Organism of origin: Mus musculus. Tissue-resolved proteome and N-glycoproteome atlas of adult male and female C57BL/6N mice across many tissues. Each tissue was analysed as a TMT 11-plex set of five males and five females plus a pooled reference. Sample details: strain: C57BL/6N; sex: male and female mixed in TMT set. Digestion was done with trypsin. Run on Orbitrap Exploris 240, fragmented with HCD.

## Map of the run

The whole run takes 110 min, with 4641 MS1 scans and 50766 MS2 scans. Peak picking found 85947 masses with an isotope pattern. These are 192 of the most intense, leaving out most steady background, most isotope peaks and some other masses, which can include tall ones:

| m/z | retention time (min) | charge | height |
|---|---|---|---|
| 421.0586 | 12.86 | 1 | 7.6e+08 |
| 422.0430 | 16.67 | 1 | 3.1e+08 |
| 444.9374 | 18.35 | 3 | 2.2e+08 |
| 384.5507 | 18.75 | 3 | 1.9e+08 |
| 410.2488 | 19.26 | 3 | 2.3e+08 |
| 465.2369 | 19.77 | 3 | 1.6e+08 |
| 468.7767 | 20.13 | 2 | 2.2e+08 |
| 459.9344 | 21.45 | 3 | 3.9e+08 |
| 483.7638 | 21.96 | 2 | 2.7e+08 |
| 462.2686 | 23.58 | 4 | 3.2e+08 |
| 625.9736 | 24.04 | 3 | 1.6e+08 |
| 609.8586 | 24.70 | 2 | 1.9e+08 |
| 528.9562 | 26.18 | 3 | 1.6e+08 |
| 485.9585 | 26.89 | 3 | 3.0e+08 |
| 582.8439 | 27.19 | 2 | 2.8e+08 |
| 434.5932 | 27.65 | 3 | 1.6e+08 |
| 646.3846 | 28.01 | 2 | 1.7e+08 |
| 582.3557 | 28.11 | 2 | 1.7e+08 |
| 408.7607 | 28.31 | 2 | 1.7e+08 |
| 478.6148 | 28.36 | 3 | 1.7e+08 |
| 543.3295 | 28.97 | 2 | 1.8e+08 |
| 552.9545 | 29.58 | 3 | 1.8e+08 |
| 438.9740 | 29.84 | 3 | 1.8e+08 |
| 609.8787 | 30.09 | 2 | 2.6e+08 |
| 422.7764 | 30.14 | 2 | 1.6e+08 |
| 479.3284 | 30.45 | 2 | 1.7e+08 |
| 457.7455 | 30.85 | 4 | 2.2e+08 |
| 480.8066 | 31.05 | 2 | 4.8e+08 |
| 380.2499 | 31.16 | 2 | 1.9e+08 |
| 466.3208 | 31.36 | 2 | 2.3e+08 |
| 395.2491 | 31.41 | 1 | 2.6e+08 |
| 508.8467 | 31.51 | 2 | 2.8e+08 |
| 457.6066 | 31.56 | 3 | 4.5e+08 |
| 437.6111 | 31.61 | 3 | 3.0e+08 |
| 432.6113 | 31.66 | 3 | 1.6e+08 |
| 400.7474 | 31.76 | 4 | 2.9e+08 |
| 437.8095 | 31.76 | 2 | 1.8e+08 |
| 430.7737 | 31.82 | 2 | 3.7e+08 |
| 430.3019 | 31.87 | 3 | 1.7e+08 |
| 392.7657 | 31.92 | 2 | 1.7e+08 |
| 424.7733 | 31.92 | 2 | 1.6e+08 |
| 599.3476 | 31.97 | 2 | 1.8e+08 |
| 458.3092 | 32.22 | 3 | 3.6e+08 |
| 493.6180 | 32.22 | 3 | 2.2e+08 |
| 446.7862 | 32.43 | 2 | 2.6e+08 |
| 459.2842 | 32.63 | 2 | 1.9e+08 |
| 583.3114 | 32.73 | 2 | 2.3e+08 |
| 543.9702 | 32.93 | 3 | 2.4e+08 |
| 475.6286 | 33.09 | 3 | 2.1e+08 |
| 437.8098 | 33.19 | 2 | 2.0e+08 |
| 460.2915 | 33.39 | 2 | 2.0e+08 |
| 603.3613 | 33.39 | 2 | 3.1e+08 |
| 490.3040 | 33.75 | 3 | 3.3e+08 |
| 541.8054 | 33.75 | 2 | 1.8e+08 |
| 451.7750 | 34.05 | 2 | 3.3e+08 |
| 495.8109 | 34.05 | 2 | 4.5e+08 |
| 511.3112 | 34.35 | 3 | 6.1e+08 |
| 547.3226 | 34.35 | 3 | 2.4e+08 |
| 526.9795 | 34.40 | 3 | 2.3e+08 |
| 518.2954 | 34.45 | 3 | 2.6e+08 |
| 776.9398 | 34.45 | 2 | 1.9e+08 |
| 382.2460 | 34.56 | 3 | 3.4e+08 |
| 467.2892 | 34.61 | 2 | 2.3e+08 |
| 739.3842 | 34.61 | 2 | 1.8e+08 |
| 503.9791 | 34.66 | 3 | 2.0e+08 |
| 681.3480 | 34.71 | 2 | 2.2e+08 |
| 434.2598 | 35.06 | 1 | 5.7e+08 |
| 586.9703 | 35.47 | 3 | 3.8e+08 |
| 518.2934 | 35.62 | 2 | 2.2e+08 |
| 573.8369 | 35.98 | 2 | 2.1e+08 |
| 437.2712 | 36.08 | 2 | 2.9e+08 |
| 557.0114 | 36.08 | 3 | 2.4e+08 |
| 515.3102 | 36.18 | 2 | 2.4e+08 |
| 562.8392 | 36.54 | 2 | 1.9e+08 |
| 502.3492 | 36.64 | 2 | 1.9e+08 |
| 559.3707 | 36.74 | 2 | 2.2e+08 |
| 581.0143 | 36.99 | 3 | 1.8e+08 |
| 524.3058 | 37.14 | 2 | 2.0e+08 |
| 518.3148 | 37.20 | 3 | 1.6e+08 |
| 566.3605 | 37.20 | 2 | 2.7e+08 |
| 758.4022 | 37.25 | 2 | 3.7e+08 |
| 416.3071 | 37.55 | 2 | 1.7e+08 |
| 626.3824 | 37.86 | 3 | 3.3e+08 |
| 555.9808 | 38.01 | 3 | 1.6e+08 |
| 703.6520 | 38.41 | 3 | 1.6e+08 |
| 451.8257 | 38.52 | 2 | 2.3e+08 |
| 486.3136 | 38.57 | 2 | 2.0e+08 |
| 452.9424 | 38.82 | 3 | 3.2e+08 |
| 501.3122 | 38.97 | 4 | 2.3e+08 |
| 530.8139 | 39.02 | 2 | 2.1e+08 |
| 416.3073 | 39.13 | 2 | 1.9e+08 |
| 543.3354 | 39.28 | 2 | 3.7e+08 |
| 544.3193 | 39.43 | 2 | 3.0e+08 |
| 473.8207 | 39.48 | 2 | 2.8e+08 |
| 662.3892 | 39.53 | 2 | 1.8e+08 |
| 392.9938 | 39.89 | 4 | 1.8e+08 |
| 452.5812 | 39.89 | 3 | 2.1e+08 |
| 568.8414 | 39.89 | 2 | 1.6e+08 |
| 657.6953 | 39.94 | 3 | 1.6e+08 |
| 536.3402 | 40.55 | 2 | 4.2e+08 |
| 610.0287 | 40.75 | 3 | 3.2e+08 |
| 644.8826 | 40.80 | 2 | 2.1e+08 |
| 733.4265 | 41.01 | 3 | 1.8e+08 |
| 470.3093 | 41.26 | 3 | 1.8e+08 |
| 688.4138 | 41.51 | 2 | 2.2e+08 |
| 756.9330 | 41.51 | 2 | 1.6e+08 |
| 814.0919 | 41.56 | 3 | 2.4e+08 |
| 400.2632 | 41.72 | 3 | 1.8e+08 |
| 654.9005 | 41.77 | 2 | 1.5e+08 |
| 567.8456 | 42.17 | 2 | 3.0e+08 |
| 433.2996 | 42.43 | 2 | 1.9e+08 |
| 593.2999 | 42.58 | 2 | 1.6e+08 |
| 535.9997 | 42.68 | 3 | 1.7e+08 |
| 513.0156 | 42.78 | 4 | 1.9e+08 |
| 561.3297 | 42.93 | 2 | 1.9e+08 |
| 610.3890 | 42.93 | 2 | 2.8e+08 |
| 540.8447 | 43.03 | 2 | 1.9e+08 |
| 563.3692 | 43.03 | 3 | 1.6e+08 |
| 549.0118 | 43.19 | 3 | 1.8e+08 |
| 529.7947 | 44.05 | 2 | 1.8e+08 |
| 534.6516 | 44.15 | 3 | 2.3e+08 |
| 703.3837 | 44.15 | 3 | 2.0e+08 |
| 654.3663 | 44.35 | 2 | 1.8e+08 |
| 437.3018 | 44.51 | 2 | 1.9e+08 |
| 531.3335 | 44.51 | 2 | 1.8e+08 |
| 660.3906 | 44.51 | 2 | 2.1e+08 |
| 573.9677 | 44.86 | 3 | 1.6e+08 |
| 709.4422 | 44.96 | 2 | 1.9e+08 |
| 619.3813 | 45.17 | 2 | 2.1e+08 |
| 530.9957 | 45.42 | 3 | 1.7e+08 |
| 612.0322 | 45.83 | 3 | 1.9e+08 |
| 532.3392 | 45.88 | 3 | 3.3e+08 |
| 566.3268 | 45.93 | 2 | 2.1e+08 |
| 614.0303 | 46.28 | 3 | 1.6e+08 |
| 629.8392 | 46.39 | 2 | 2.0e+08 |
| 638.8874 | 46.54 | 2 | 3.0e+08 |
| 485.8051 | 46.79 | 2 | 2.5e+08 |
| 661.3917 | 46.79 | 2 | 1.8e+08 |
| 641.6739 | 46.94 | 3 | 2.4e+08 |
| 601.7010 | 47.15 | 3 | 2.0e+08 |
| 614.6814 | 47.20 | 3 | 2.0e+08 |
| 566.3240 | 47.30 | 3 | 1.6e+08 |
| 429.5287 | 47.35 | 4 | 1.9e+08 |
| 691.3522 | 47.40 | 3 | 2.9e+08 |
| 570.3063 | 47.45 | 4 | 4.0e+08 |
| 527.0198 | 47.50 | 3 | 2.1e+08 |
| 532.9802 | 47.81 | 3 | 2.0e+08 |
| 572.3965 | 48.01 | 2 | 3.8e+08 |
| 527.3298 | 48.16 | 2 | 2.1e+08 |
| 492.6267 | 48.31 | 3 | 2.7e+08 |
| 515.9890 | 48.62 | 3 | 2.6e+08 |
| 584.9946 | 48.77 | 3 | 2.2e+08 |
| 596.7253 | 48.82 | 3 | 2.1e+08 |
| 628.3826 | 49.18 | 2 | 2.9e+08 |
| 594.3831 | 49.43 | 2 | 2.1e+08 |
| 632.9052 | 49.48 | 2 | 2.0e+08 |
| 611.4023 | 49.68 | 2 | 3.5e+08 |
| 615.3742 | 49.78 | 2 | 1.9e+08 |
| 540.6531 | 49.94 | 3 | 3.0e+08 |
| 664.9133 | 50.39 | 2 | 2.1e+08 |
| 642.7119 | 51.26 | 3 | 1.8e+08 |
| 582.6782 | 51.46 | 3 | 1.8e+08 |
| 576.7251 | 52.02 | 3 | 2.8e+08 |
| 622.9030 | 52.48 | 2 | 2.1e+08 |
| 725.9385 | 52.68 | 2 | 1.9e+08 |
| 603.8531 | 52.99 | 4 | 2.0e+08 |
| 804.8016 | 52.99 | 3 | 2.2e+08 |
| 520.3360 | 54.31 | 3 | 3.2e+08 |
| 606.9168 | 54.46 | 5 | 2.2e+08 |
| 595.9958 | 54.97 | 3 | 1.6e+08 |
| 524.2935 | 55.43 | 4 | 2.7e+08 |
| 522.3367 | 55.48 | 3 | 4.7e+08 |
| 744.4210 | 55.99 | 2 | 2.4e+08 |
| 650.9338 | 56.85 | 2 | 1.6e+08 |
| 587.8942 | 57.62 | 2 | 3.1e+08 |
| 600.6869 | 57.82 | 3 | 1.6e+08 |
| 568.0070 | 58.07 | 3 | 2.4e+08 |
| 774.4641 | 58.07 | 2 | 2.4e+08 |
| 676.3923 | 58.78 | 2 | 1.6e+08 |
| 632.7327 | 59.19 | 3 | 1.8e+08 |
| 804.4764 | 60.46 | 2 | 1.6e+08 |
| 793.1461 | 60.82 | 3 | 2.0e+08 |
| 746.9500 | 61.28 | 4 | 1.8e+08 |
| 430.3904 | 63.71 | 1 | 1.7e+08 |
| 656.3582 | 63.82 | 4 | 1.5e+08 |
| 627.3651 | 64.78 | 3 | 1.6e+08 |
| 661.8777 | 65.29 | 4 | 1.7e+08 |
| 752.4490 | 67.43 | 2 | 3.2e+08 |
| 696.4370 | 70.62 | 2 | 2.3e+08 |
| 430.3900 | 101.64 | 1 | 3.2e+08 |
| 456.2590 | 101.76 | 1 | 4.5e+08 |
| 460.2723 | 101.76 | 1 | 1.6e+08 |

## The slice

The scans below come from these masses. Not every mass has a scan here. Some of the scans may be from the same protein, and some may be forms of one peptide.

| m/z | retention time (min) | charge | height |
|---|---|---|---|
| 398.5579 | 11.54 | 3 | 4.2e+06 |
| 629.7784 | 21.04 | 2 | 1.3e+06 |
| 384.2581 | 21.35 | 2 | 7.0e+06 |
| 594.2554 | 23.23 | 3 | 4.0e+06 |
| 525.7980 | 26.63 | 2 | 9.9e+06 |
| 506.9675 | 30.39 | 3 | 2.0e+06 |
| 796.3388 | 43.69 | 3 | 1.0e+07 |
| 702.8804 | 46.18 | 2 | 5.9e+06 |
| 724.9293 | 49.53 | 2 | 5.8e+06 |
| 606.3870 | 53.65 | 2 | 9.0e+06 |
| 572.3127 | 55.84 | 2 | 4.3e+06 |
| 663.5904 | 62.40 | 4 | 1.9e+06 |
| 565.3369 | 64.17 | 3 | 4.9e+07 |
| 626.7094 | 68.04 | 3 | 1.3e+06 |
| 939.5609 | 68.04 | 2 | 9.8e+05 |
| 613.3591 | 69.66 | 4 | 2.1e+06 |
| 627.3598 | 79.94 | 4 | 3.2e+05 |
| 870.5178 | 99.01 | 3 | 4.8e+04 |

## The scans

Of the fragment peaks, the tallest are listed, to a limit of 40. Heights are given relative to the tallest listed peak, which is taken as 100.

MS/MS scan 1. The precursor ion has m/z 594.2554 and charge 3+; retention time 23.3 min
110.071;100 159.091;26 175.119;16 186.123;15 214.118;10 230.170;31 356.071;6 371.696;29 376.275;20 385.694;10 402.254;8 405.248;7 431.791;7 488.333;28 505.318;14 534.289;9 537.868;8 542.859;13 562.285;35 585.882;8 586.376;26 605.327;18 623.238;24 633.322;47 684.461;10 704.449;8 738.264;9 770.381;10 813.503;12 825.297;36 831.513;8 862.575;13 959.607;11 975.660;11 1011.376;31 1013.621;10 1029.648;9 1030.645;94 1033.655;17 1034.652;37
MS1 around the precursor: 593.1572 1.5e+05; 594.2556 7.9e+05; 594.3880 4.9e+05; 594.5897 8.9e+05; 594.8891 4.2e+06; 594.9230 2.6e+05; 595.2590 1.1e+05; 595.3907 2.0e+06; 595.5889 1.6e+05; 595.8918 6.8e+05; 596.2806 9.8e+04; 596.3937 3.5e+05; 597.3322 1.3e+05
Sequence: [TMT6plex]-TAC[Carbamidomethyl]AHWSDQC[Carbamidomethyl]C[Carbamidomethyl]R (prob. 99%)
From: Uromodulin (Umod, Q91X17)
Labelled peaks: 110.071 is imm. H, 159.091 is imm. W, 175.119 is y1, 230.170 is tag ion, 385.694 is b5 2+, 402.254 is b2, 534.289 is a3, 562.285 is b3, 605.327 is a4, 623.238 is y4, 633.322 is b4, 738.264 is y5, 770.381 is b5, 825.297 is y6, 1011.376 is y7

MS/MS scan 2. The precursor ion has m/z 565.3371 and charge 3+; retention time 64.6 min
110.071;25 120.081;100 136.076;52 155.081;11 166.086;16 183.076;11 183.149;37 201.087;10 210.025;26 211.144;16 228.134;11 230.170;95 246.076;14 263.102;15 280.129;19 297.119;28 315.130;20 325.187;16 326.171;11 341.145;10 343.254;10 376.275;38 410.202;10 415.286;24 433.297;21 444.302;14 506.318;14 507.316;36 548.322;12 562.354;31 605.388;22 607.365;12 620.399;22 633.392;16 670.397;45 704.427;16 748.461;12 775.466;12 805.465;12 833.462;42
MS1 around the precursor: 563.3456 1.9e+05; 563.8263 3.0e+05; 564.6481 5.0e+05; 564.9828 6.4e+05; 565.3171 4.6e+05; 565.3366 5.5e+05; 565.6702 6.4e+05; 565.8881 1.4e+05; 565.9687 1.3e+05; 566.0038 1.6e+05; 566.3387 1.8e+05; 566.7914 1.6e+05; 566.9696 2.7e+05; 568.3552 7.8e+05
Sequence: [TMT6plex]-LTPEYLQLMK[TMT6plex] (prob. 99%)
From: Erlin-2 (Erlin2, Q8BFZ9)
Labelled peaks: 136.076 is imm. Y, 230.170 is tag ion, 343.254 is b1, 376.275 is y1, 444.302 is b2, 507.316 is y2, 620.399 is y3, 670.397 is b4, 748.461 is y4, 805.465 is a5, 833.462 is b5

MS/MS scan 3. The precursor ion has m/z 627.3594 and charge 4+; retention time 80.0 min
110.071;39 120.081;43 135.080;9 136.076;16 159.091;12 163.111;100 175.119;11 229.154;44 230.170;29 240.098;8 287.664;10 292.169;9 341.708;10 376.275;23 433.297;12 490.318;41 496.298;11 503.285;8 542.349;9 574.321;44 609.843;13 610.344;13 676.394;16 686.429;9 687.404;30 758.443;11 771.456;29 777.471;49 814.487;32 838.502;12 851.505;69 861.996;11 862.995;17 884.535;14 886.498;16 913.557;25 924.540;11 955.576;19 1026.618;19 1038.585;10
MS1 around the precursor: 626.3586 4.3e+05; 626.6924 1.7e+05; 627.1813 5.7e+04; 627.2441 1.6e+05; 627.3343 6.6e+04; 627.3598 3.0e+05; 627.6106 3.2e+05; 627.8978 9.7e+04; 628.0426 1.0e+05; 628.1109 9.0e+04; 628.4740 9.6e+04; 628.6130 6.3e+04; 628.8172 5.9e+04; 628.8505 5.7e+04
Sequence: [TMT6plex]-C[Carbamidomethyl]IALAQLLVEQNFPAIAIHR (prob. 99%)
From: Spliceosome RNA helicase Ddx39b (Ddx39b, Q9Z1N5)
Labelled peaks: 110.071 is imm. H, 120.081 is imm. F, 175.119 is y1, 230.170 is tag ion, 496.298 is y4, 503.285 is b2, 574.321 is b3, 687.404 is b4, 758.443 is b5, 777.471 is y7, 886.498 is b6, 924.540 is y8, 1038.585 is y9

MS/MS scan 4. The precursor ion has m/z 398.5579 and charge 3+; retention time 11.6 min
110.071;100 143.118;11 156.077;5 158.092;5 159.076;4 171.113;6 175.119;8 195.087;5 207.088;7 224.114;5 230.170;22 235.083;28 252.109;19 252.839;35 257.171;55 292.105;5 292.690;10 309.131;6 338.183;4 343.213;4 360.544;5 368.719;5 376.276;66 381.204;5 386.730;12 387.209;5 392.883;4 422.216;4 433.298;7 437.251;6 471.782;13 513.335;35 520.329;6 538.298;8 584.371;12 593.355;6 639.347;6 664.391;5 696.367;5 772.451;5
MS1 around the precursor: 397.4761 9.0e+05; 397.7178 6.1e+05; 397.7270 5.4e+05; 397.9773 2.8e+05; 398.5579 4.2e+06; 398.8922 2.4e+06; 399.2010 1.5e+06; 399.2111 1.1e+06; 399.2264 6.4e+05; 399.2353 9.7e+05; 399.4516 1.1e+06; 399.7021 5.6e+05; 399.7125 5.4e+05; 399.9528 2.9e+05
Sequence: none found

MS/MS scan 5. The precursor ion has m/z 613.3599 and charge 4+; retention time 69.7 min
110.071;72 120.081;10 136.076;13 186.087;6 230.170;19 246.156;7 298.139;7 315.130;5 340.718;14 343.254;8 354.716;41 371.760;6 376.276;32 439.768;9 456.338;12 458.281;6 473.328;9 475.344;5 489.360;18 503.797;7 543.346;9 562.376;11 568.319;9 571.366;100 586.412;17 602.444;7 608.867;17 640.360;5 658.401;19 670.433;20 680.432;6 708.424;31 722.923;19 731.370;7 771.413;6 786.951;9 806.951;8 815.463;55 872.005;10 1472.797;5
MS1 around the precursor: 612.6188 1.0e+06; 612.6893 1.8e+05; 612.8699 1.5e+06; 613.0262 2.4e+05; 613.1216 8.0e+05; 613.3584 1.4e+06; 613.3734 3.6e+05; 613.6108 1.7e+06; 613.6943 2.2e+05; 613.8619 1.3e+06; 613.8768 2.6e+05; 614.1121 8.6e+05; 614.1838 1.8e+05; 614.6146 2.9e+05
Sequence: [TMT6plex]-ILDHLGQEVMTLERPLK[TMT6plex] (prob. 99%)
From: Phospholipid scramblase 2 (Plscr2, Q9DCW2)
Labelled peaks: 110.071 is imm. H, 186.087 is int GQ, 230.170 is tag ion, 315.130 is int GQE, 343.254 is b1, 354.716 is b4 2+, 371.760 is y4 2+, 376.276 is y1, 439.768 is b6 2+, 456.338 is b2, 489.360 is y2, 503.797 is b7 2+, 543.346 is y7 2+, 568.319 is b8 2+, 571.366 is b3, 586.412 is y3, 608.867 is y8 2+, 658.401 is y9 2+, 680.432 is a4, 708.424 is b4, 722.923 is y10 2+, 786.951 is y11 2+, 806.951 is y12-NH3 2+, 815.463 is y12 2+, 872.005 is y13 2+

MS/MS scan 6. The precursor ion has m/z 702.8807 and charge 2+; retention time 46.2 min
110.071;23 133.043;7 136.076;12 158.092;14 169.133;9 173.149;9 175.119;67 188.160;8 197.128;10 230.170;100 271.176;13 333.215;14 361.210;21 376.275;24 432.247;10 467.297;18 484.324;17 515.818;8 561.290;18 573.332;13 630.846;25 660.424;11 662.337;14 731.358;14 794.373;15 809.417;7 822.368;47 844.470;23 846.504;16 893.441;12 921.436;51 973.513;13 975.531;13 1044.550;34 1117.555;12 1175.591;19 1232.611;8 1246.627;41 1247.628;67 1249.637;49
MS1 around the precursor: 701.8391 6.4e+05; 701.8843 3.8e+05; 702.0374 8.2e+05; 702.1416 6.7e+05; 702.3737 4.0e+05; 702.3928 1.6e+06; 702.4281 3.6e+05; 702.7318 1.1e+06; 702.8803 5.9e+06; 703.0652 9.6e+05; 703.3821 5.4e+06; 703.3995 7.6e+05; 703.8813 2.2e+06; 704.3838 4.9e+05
Sequence: [TMT6plex]-MAETC[Carbamidomethyl]VPVLR (prob. 99%)
From: Uromodulin (Umod, Q91X17)
Labelled peaks: 133.043 is imm. C(cam), 158.092 is y1-NH3, 169.133 is int VP-CO, 175.119 is y1, 197.128 is int VP, 230.170 is tag ion, 271.176 is y2-NH3, 333.215 is a1, 361.210 is b1, 432.247 is b2, 467.297 is y4-NH3, 484.324 is y4, 561.290 is b3, 662.337 is b4, 794.373 is a5, 822.368 is b5, 844.470 is y7, 893.441 is a6, 921.436 is b6, 973.513 is y8, 1044.550 is y9, 1117.555 is b8

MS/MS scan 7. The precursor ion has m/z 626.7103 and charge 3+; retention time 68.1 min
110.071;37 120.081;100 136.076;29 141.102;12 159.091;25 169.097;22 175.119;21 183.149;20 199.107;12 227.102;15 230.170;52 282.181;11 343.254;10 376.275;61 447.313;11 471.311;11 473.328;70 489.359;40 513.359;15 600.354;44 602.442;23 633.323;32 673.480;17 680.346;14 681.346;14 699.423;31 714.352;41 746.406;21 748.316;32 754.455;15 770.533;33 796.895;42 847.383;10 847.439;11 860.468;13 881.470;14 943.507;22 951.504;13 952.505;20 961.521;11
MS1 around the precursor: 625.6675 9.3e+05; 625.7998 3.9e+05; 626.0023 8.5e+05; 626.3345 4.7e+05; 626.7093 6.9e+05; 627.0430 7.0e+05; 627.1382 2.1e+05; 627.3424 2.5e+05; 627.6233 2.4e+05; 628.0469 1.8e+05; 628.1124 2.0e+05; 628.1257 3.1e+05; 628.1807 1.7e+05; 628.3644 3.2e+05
Sequence: [TMT6plex]-IQEPYTFPAILK[TMT6plex] (prob. 99%)
From: N-acetylglucosamine-6-sulfatase (Gns, Q8BFR4)
Labelled peaks: 120.081 is imm. F, 136.076 is imm. Y, 230.170 is tag ion, 282.181 is int PAI, 343.254 is b1, 376.275 is y1, 471.311 is b2, 489.359 is y2, 600.354 is b3, 602.442 is y3, 673.480 is y4, 770.533 is y5, 860.468 is b5, 943.507 is b6-H2O, 961.521 is b6

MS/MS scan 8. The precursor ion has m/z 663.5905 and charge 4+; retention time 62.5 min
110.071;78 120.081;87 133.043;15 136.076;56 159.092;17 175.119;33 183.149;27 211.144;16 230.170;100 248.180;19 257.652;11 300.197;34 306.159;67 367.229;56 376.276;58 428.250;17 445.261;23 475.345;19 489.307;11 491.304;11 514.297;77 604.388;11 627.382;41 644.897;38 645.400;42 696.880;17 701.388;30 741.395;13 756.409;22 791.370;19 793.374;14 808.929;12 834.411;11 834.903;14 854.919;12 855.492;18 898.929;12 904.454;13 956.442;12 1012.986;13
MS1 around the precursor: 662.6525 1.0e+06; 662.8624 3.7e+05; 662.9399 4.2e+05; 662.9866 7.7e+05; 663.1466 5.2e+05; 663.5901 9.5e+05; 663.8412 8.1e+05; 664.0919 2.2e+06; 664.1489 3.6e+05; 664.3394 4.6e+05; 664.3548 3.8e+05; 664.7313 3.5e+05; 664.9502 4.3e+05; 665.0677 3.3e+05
Sequence: [TMT6plex]-HFILDEC[Carbamidomethyl]DK[TMT6plex]MLEQLDMR (prob. 99%)
From: Spliceosome RNA helicase Ddx39b (Ddx39b, Q9Z1N5)
Labelled peaks: 110.071 is imm. H, 120.081 is imm. F, 133.043 is imm. C(cam), 175.119 is y1, 230.170 is tag ion, 257.652 is b2 2+, 306.159 is y2, 367.229 is b1, 428.250 is b5 2+, 489.307 is int K[TMT6plex]M, 514.297 is b2, 627.382 is b3, 696.880 is y9 2+, 791.370 is y6, 808.929 is b9 2+, 834.411 is y11 2+, 855.492 is b5, 898.929 is y12 2+, 904.454 is y7, 956.442 is y13 2+, 1012.986 is y14 2+

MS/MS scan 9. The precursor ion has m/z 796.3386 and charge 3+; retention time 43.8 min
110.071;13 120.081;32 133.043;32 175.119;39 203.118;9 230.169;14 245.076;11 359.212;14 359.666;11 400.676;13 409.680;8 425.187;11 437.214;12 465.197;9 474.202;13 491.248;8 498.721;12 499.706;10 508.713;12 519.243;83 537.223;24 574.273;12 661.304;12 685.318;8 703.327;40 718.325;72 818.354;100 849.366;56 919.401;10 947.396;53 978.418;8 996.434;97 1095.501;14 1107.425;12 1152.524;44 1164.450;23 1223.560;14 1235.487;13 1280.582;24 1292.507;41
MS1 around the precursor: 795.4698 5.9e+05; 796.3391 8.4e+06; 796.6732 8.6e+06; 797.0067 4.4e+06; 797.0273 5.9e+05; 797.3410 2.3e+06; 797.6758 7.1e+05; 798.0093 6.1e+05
Sequence: [TMT6plex]-EC[Carbamidomethyl]PSDEC[Carbamidomethyl]GAGVFMGSHFDR (prob. 99%)
From: Ubiquitin-ribosomal protein eS31 fusion protein (Rps27a, P62983)
Labelled peaks: 110.071 is imm. H, 120.081 is imm. F, 133.043 is imm. C(cam), 175.119 is y1, 230.169 is tag ion, 245.076 is int DE, 359.212 is b1, 359.666 is y6 2+, 425.187 is y7 2+, 437.214 is y3, 491.248 is a2, 498.721 is y8 2+, 519.243 is b2, 574.273 is y4, 661.304 is y5, 685.318 is b4-H2O, 703.327 is b4, 718.325 is y6, 818.354 is b5, 849.366 is y7, 919.401 is a6, 947.396 is b6, 978.418 is y8-H2O, 996.434 is y8, 1095.501 is y9, 1107.425 is b7, 1152.524 is y10, 1164.450 is b8, 1223.560 is y11, 1235.487 is b9, 1280.582 is y12, 1292.507 is b10

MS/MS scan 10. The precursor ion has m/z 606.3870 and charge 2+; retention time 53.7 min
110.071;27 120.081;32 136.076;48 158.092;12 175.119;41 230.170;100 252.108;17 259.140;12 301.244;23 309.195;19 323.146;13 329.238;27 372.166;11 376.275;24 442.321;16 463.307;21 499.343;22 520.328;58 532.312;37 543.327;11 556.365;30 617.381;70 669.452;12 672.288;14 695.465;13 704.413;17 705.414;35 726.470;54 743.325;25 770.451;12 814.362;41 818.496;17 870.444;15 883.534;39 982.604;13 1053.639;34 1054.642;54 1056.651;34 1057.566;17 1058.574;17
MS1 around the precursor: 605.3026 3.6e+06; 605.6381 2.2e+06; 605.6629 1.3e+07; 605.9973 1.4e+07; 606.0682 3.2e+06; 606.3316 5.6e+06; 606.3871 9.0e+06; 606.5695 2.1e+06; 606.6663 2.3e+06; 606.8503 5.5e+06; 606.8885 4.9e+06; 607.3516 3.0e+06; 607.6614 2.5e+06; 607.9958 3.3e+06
Sequence: [TMT6plex]-VLNLGPITR (prob. 99%)
From: Uromodulin (Umod, Q91X17)
Labelled peaks: 158.092 is y1-NH3, 175.119 is y1, 230.170 is tag ion, 259.140 is y2-NH3, 301.244 is a1, 329.238 is b1, 442.321 is b2, 543.327 is y5, 556.365 is b3, 669.452 is b4, 726.470 is b5, 770.451 is y7, 883.534 is y8

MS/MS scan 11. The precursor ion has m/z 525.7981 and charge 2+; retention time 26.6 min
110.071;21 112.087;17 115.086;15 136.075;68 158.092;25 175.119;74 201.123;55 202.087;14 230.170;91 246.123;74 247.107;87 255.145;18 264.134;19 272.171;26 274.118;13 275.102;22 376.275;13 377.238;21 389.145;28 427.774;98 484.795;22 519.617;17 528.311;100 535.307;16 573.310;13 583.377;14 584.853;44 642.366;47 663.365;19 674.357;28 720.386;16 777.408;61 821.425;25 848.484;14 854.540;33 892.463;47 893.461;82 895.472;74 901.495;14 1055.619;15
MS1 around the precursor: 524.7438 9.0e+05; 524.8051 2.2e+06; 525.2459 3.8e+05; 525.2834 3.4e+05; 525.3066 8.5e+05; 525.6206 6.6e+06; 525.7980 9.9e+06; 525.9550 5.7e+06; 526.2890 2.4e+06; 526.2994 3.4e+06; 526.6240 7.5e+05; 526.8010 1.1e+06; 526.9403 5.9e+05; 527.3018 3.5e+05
Sequence: [TMT6plex]-FTGQGGVR (prob. 99%)
From: Uromodulin (Umod, Q91X17)
Labelled peaks: 112.087 is imm. R-NH3, 158.092 is y1-NH3, 175.119 is y1, 230.170 is tag ion, 377.238 is b1, 535.307 is b3, 573.310 is y6, 663.365 is b4, 674.357 is y7, 720.386 is b5, 777.408 is b6

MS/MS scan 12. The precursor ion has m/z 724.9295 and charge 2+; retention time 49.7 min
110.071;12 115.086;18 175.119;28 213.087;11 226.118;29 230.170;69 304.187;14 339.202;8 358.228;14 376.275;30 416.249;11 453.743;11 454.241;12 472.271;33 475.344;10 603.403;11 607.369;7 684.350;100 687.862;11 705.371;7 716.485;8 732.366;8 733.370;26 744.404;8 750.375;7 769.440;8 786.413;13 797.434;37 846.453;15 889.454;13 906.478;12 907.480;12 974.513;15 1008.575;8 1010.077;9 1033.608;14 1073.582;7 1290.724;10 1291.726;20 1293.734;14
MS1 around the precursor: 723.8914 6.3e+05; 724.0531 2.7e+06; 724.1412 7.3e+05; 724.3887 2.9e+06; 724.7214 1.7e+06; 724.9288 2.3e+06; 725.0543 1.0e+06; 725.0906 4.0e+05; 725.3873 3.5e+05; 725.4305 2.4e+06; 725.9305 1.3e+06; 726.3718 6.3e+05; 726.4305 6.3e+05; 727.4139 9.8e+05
Sequence: [TMT6plex]-WSTEIQVK[TMT6plex] (prob. 99%)
From: Uromodulin (Umod, Q91X17)
Labelled peaks: 230.170 is tag ion, 376.275 is y1, 416.249 is b1, 475.344 is y2, 603.403 is y3, 705.371 is a4, 716.485 is y4, 733.370 is b4, 846.453 is b5, 974.513 is b6, 1033.608 is y7, 1073.582 is b7
Likely co-fragmented peptide: [TMT6plex]-QNPDIPQLEPSDYLRR (3+), giving 175.119 is y1, 472.271 is b2, 607.369 is y4, 684.350 is b4, 797.434 is b5, 906.478 is y7

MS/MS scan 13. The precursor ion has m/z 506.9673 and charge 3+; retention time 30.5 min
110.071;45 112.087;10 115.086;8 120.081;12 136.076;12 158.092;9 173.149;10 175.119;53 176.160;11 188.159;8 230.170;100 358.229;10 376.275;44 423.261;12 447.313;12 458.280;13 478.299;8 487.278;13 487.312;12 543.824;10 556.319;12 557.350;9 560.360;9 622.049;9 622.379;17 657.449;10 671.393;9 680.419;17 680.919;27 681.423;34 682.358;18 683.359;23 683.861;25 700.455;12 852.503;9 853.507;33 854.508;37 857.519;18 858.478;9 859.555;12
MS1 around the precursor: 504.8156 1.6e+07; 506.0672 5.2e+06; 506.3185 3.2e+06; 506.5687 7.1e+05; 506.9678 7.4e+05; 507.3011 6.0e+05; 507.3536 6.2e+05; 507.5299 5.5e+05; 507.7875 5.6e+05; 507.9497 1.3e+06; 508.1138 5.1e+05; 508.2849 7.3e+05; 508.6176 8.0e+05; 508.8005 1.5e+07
Sequence: [TMT6plex]-EAGIAATQTAK[TMT6plex] (prob. 90%)
From: Cholesin (Chlsn, Q9CXL3)
Labelled peaks: 230.170 is tag ion, 376.275 is y1, 447.313 is y2, 487.278 is b3, 671.393 is b5

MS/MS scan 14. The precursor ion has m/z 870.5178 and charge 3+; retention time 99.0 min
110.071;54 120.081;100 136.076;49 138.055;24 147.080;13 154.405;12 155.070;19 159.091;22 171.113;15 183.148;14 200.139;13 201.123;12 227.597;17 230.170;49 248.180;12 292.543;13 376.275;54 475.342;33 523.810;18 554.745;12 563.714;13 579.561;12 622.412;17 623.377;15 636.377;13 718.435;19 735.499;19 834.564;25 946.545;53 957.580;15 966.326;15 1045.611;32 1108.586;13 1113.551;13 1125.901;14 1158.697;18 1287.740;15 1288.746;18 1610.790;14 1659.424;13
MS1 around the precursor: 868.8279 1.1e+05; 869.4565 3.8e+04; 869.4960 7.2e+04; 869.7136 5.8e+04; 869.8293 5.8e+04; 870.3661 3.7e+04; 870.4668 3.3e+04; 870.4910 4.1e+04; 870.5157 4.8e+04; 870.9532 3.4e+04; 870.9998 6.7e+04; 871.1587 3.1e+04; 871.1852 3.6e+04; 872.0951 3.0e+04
Sequence: [TMT6plex]-LFDLLDVLEFNQVVIFVK[TMT6plex] (prob. 99%)
From: Spliceosome RNA helicase Ddx39b (Ddx39b, Q9Z1N5) (or a close relative)
Labelled peaks: 120.081 is imm. F, 230.170 is tag ion, 376.275 is y1, 475.342 is y2, 622.412 is y3, 718.435 is b4, 735.499 is y4, 834.564 is y5, 946.545 is b6, 1045.611 is b7, 1158.697 is b8, 1287.740 is b9, 1288.746 is b9 iso1

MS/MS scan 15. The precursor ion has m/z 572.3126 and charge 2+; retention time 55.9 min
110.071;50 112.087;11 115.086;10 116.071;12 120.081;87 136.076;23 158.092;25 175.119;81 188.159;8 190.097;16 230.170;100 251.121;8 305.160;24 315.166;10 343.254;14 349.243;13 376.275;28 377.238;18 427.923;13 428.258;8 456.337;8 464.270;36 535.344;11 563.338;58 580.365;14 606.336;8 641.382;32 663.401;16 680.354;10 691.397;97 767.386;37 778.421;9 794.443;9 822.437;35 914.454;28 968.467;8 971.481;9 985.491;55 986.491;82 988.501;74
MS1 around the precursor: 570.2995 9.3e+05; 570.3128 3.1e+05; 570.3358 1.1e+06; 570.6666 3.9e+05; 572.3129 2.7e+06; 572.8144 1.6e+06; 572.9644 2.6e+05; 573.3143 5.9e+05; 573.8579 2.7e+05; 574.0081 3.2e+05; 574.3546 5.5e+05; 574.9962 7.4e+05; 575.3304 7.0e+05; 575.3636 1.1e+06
Sequence: [TMT6plex]-FSVQMFR (prob. 99%)
From: Uromodulin (Umod, Q91X17)
Labelled peaks: 112.087 is imm. R-NH3, 120.081 is imm. F, 158.092 is y1-NH3, 175.119 is y1, 230.170 is tag ion, 305.160 is y2-NH3, 315.166 is int SVQ, 349.243 is a1, 377.238 is b1, 464.270 is b2, 535.344 is a3, 563.338 is b3, 663.401 is a4, 680.354 is y5, 691.397 is b4, 767.386 is y6, 794.443 is a5, 822.437 is b5

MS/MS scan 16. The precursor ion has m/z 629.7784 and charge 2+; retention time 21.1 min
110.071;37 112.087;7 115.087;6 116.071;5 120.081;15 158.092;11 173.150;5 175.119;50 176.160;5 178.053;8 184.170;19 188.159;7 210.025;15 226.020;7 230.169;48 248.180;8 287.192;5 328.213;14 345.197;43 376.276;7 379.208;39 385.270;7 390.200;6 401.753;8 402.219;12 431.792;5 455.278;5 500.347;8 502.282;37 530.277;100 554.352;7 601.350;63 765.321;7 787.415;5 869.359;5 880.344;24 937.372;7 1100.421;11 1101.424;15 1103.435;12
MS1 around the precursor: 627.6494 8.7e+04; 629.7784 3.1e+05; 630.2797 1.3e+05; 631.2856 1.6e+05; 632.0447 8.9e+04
Sequence: [TMT6plex]-C[Carbamidomethyl]SC[Carbamidomethyl]QDGFR (prob. 98%)
From: Uromodulin (Umod, Q91X17)
Labelled peaks: 112.087 is imm. R-NH3, 120.081 is imm. F, 158.092 is y1-NH3, 175.119 is y1, 230.169 is tag ion, 379.208 is y3, 390.200 is b1, 765.321 is b4, 869.359 is y7, 880.344 is b5, 937.372 is b6

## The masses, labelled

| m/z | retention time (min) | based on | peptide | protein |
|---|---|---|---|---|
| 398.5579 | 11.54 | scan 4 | unknown | - |
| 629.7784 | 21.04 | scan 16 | [TMT6plex]-C[Carbamidomethyl]SC[Carbamidomethyl]QDGFR | Umod |
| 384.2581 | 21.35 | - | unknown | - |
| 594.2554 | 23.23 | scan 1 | [TMT6plex]-TAC[Carbamidomethyl]AHWSDQC[Carbamidomethyl]C[Carbamidomethyl]R | Umod |
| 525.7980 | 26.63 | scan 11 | [TMT6plex]-FTGQGGVR | Umod |
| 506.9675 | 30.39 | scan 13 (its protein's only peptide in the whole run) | [TMT6plex]-EAGIAATQTAK[TMT6plex] | Chlsn (rests on one peptide) |
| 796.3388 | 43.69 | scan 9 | [TMT6plex]-EC[Carbamidomethyl]PSDEC[Carbamidomethyl]GAGVFMGSHFDR | Rps27a |
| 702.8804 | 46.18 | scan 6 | [TMT6plex]-MAETC[Carbamidomethyl]VPVLR | Umod |
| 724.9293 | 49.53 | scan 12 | [TMT6plex]-WSTEIQVK[TMT6plex] | Umod |
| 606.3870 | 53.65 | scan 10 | [TMT6plex]-VLNLGPITR | Umod |
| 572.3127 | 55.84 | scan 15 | [TMT6plex]-FSVQMFR | Umod |
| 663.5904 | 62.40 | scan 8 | [TMT6plex]-HFILDEC[Carbamidomethyl]DK[TMT6plex]MLEQLDMR | Ddx39b |
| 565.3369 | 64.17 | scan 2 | [TMT6plex]-LTPEYLQLMK[TMT6plex] | Erlin2 |
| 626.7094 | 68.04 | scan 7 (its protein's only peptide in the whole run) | [TMT6plex]-IQEPYTFPAILK[TMT6plex] | Gns (rests on one peptide) |
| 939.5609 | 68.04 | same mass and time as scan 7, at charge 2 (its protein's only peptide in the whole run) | [TMT6plex]-IQEPYTFPAILK[TMT6plex] | Gns (rests on one peptide) |
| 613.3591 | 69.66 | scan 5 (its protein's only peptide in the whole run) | [TMT6plex]-ILDHLGQEVMTLERPLK[TMT6plex] | Plscr2 (rests on one peptide) |
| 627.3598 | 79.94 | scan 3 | [TMT6plex]-C[Carbamidomethyl]IALAQLLVEQNFPAIAIHR | Ddx39b |
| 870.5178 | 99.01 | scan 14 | [TMT6plex]-LFDLLDVLEFNQVVIFVK[TMT6plex] | Ddx39b (or a close relative) |

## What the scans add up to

- Scans 1, 6, 10, 11, 12, 15 and 16: 7 peptides of Uromodulin (Umod, Q91X17). These scans cover residues 91-98, 206-223, 247-266, 549-555 and 599-607 of its 642 residues.
- Scans 3, 8 and 14: 3 peptides of Spliceosome RNA helicase Ddx39b (Ddx39b, Q9Z1N5). These scans cover residues 192-208, 278-295 and 300-319 of its 428 residues. 1 of the peptides could also come from a close relative.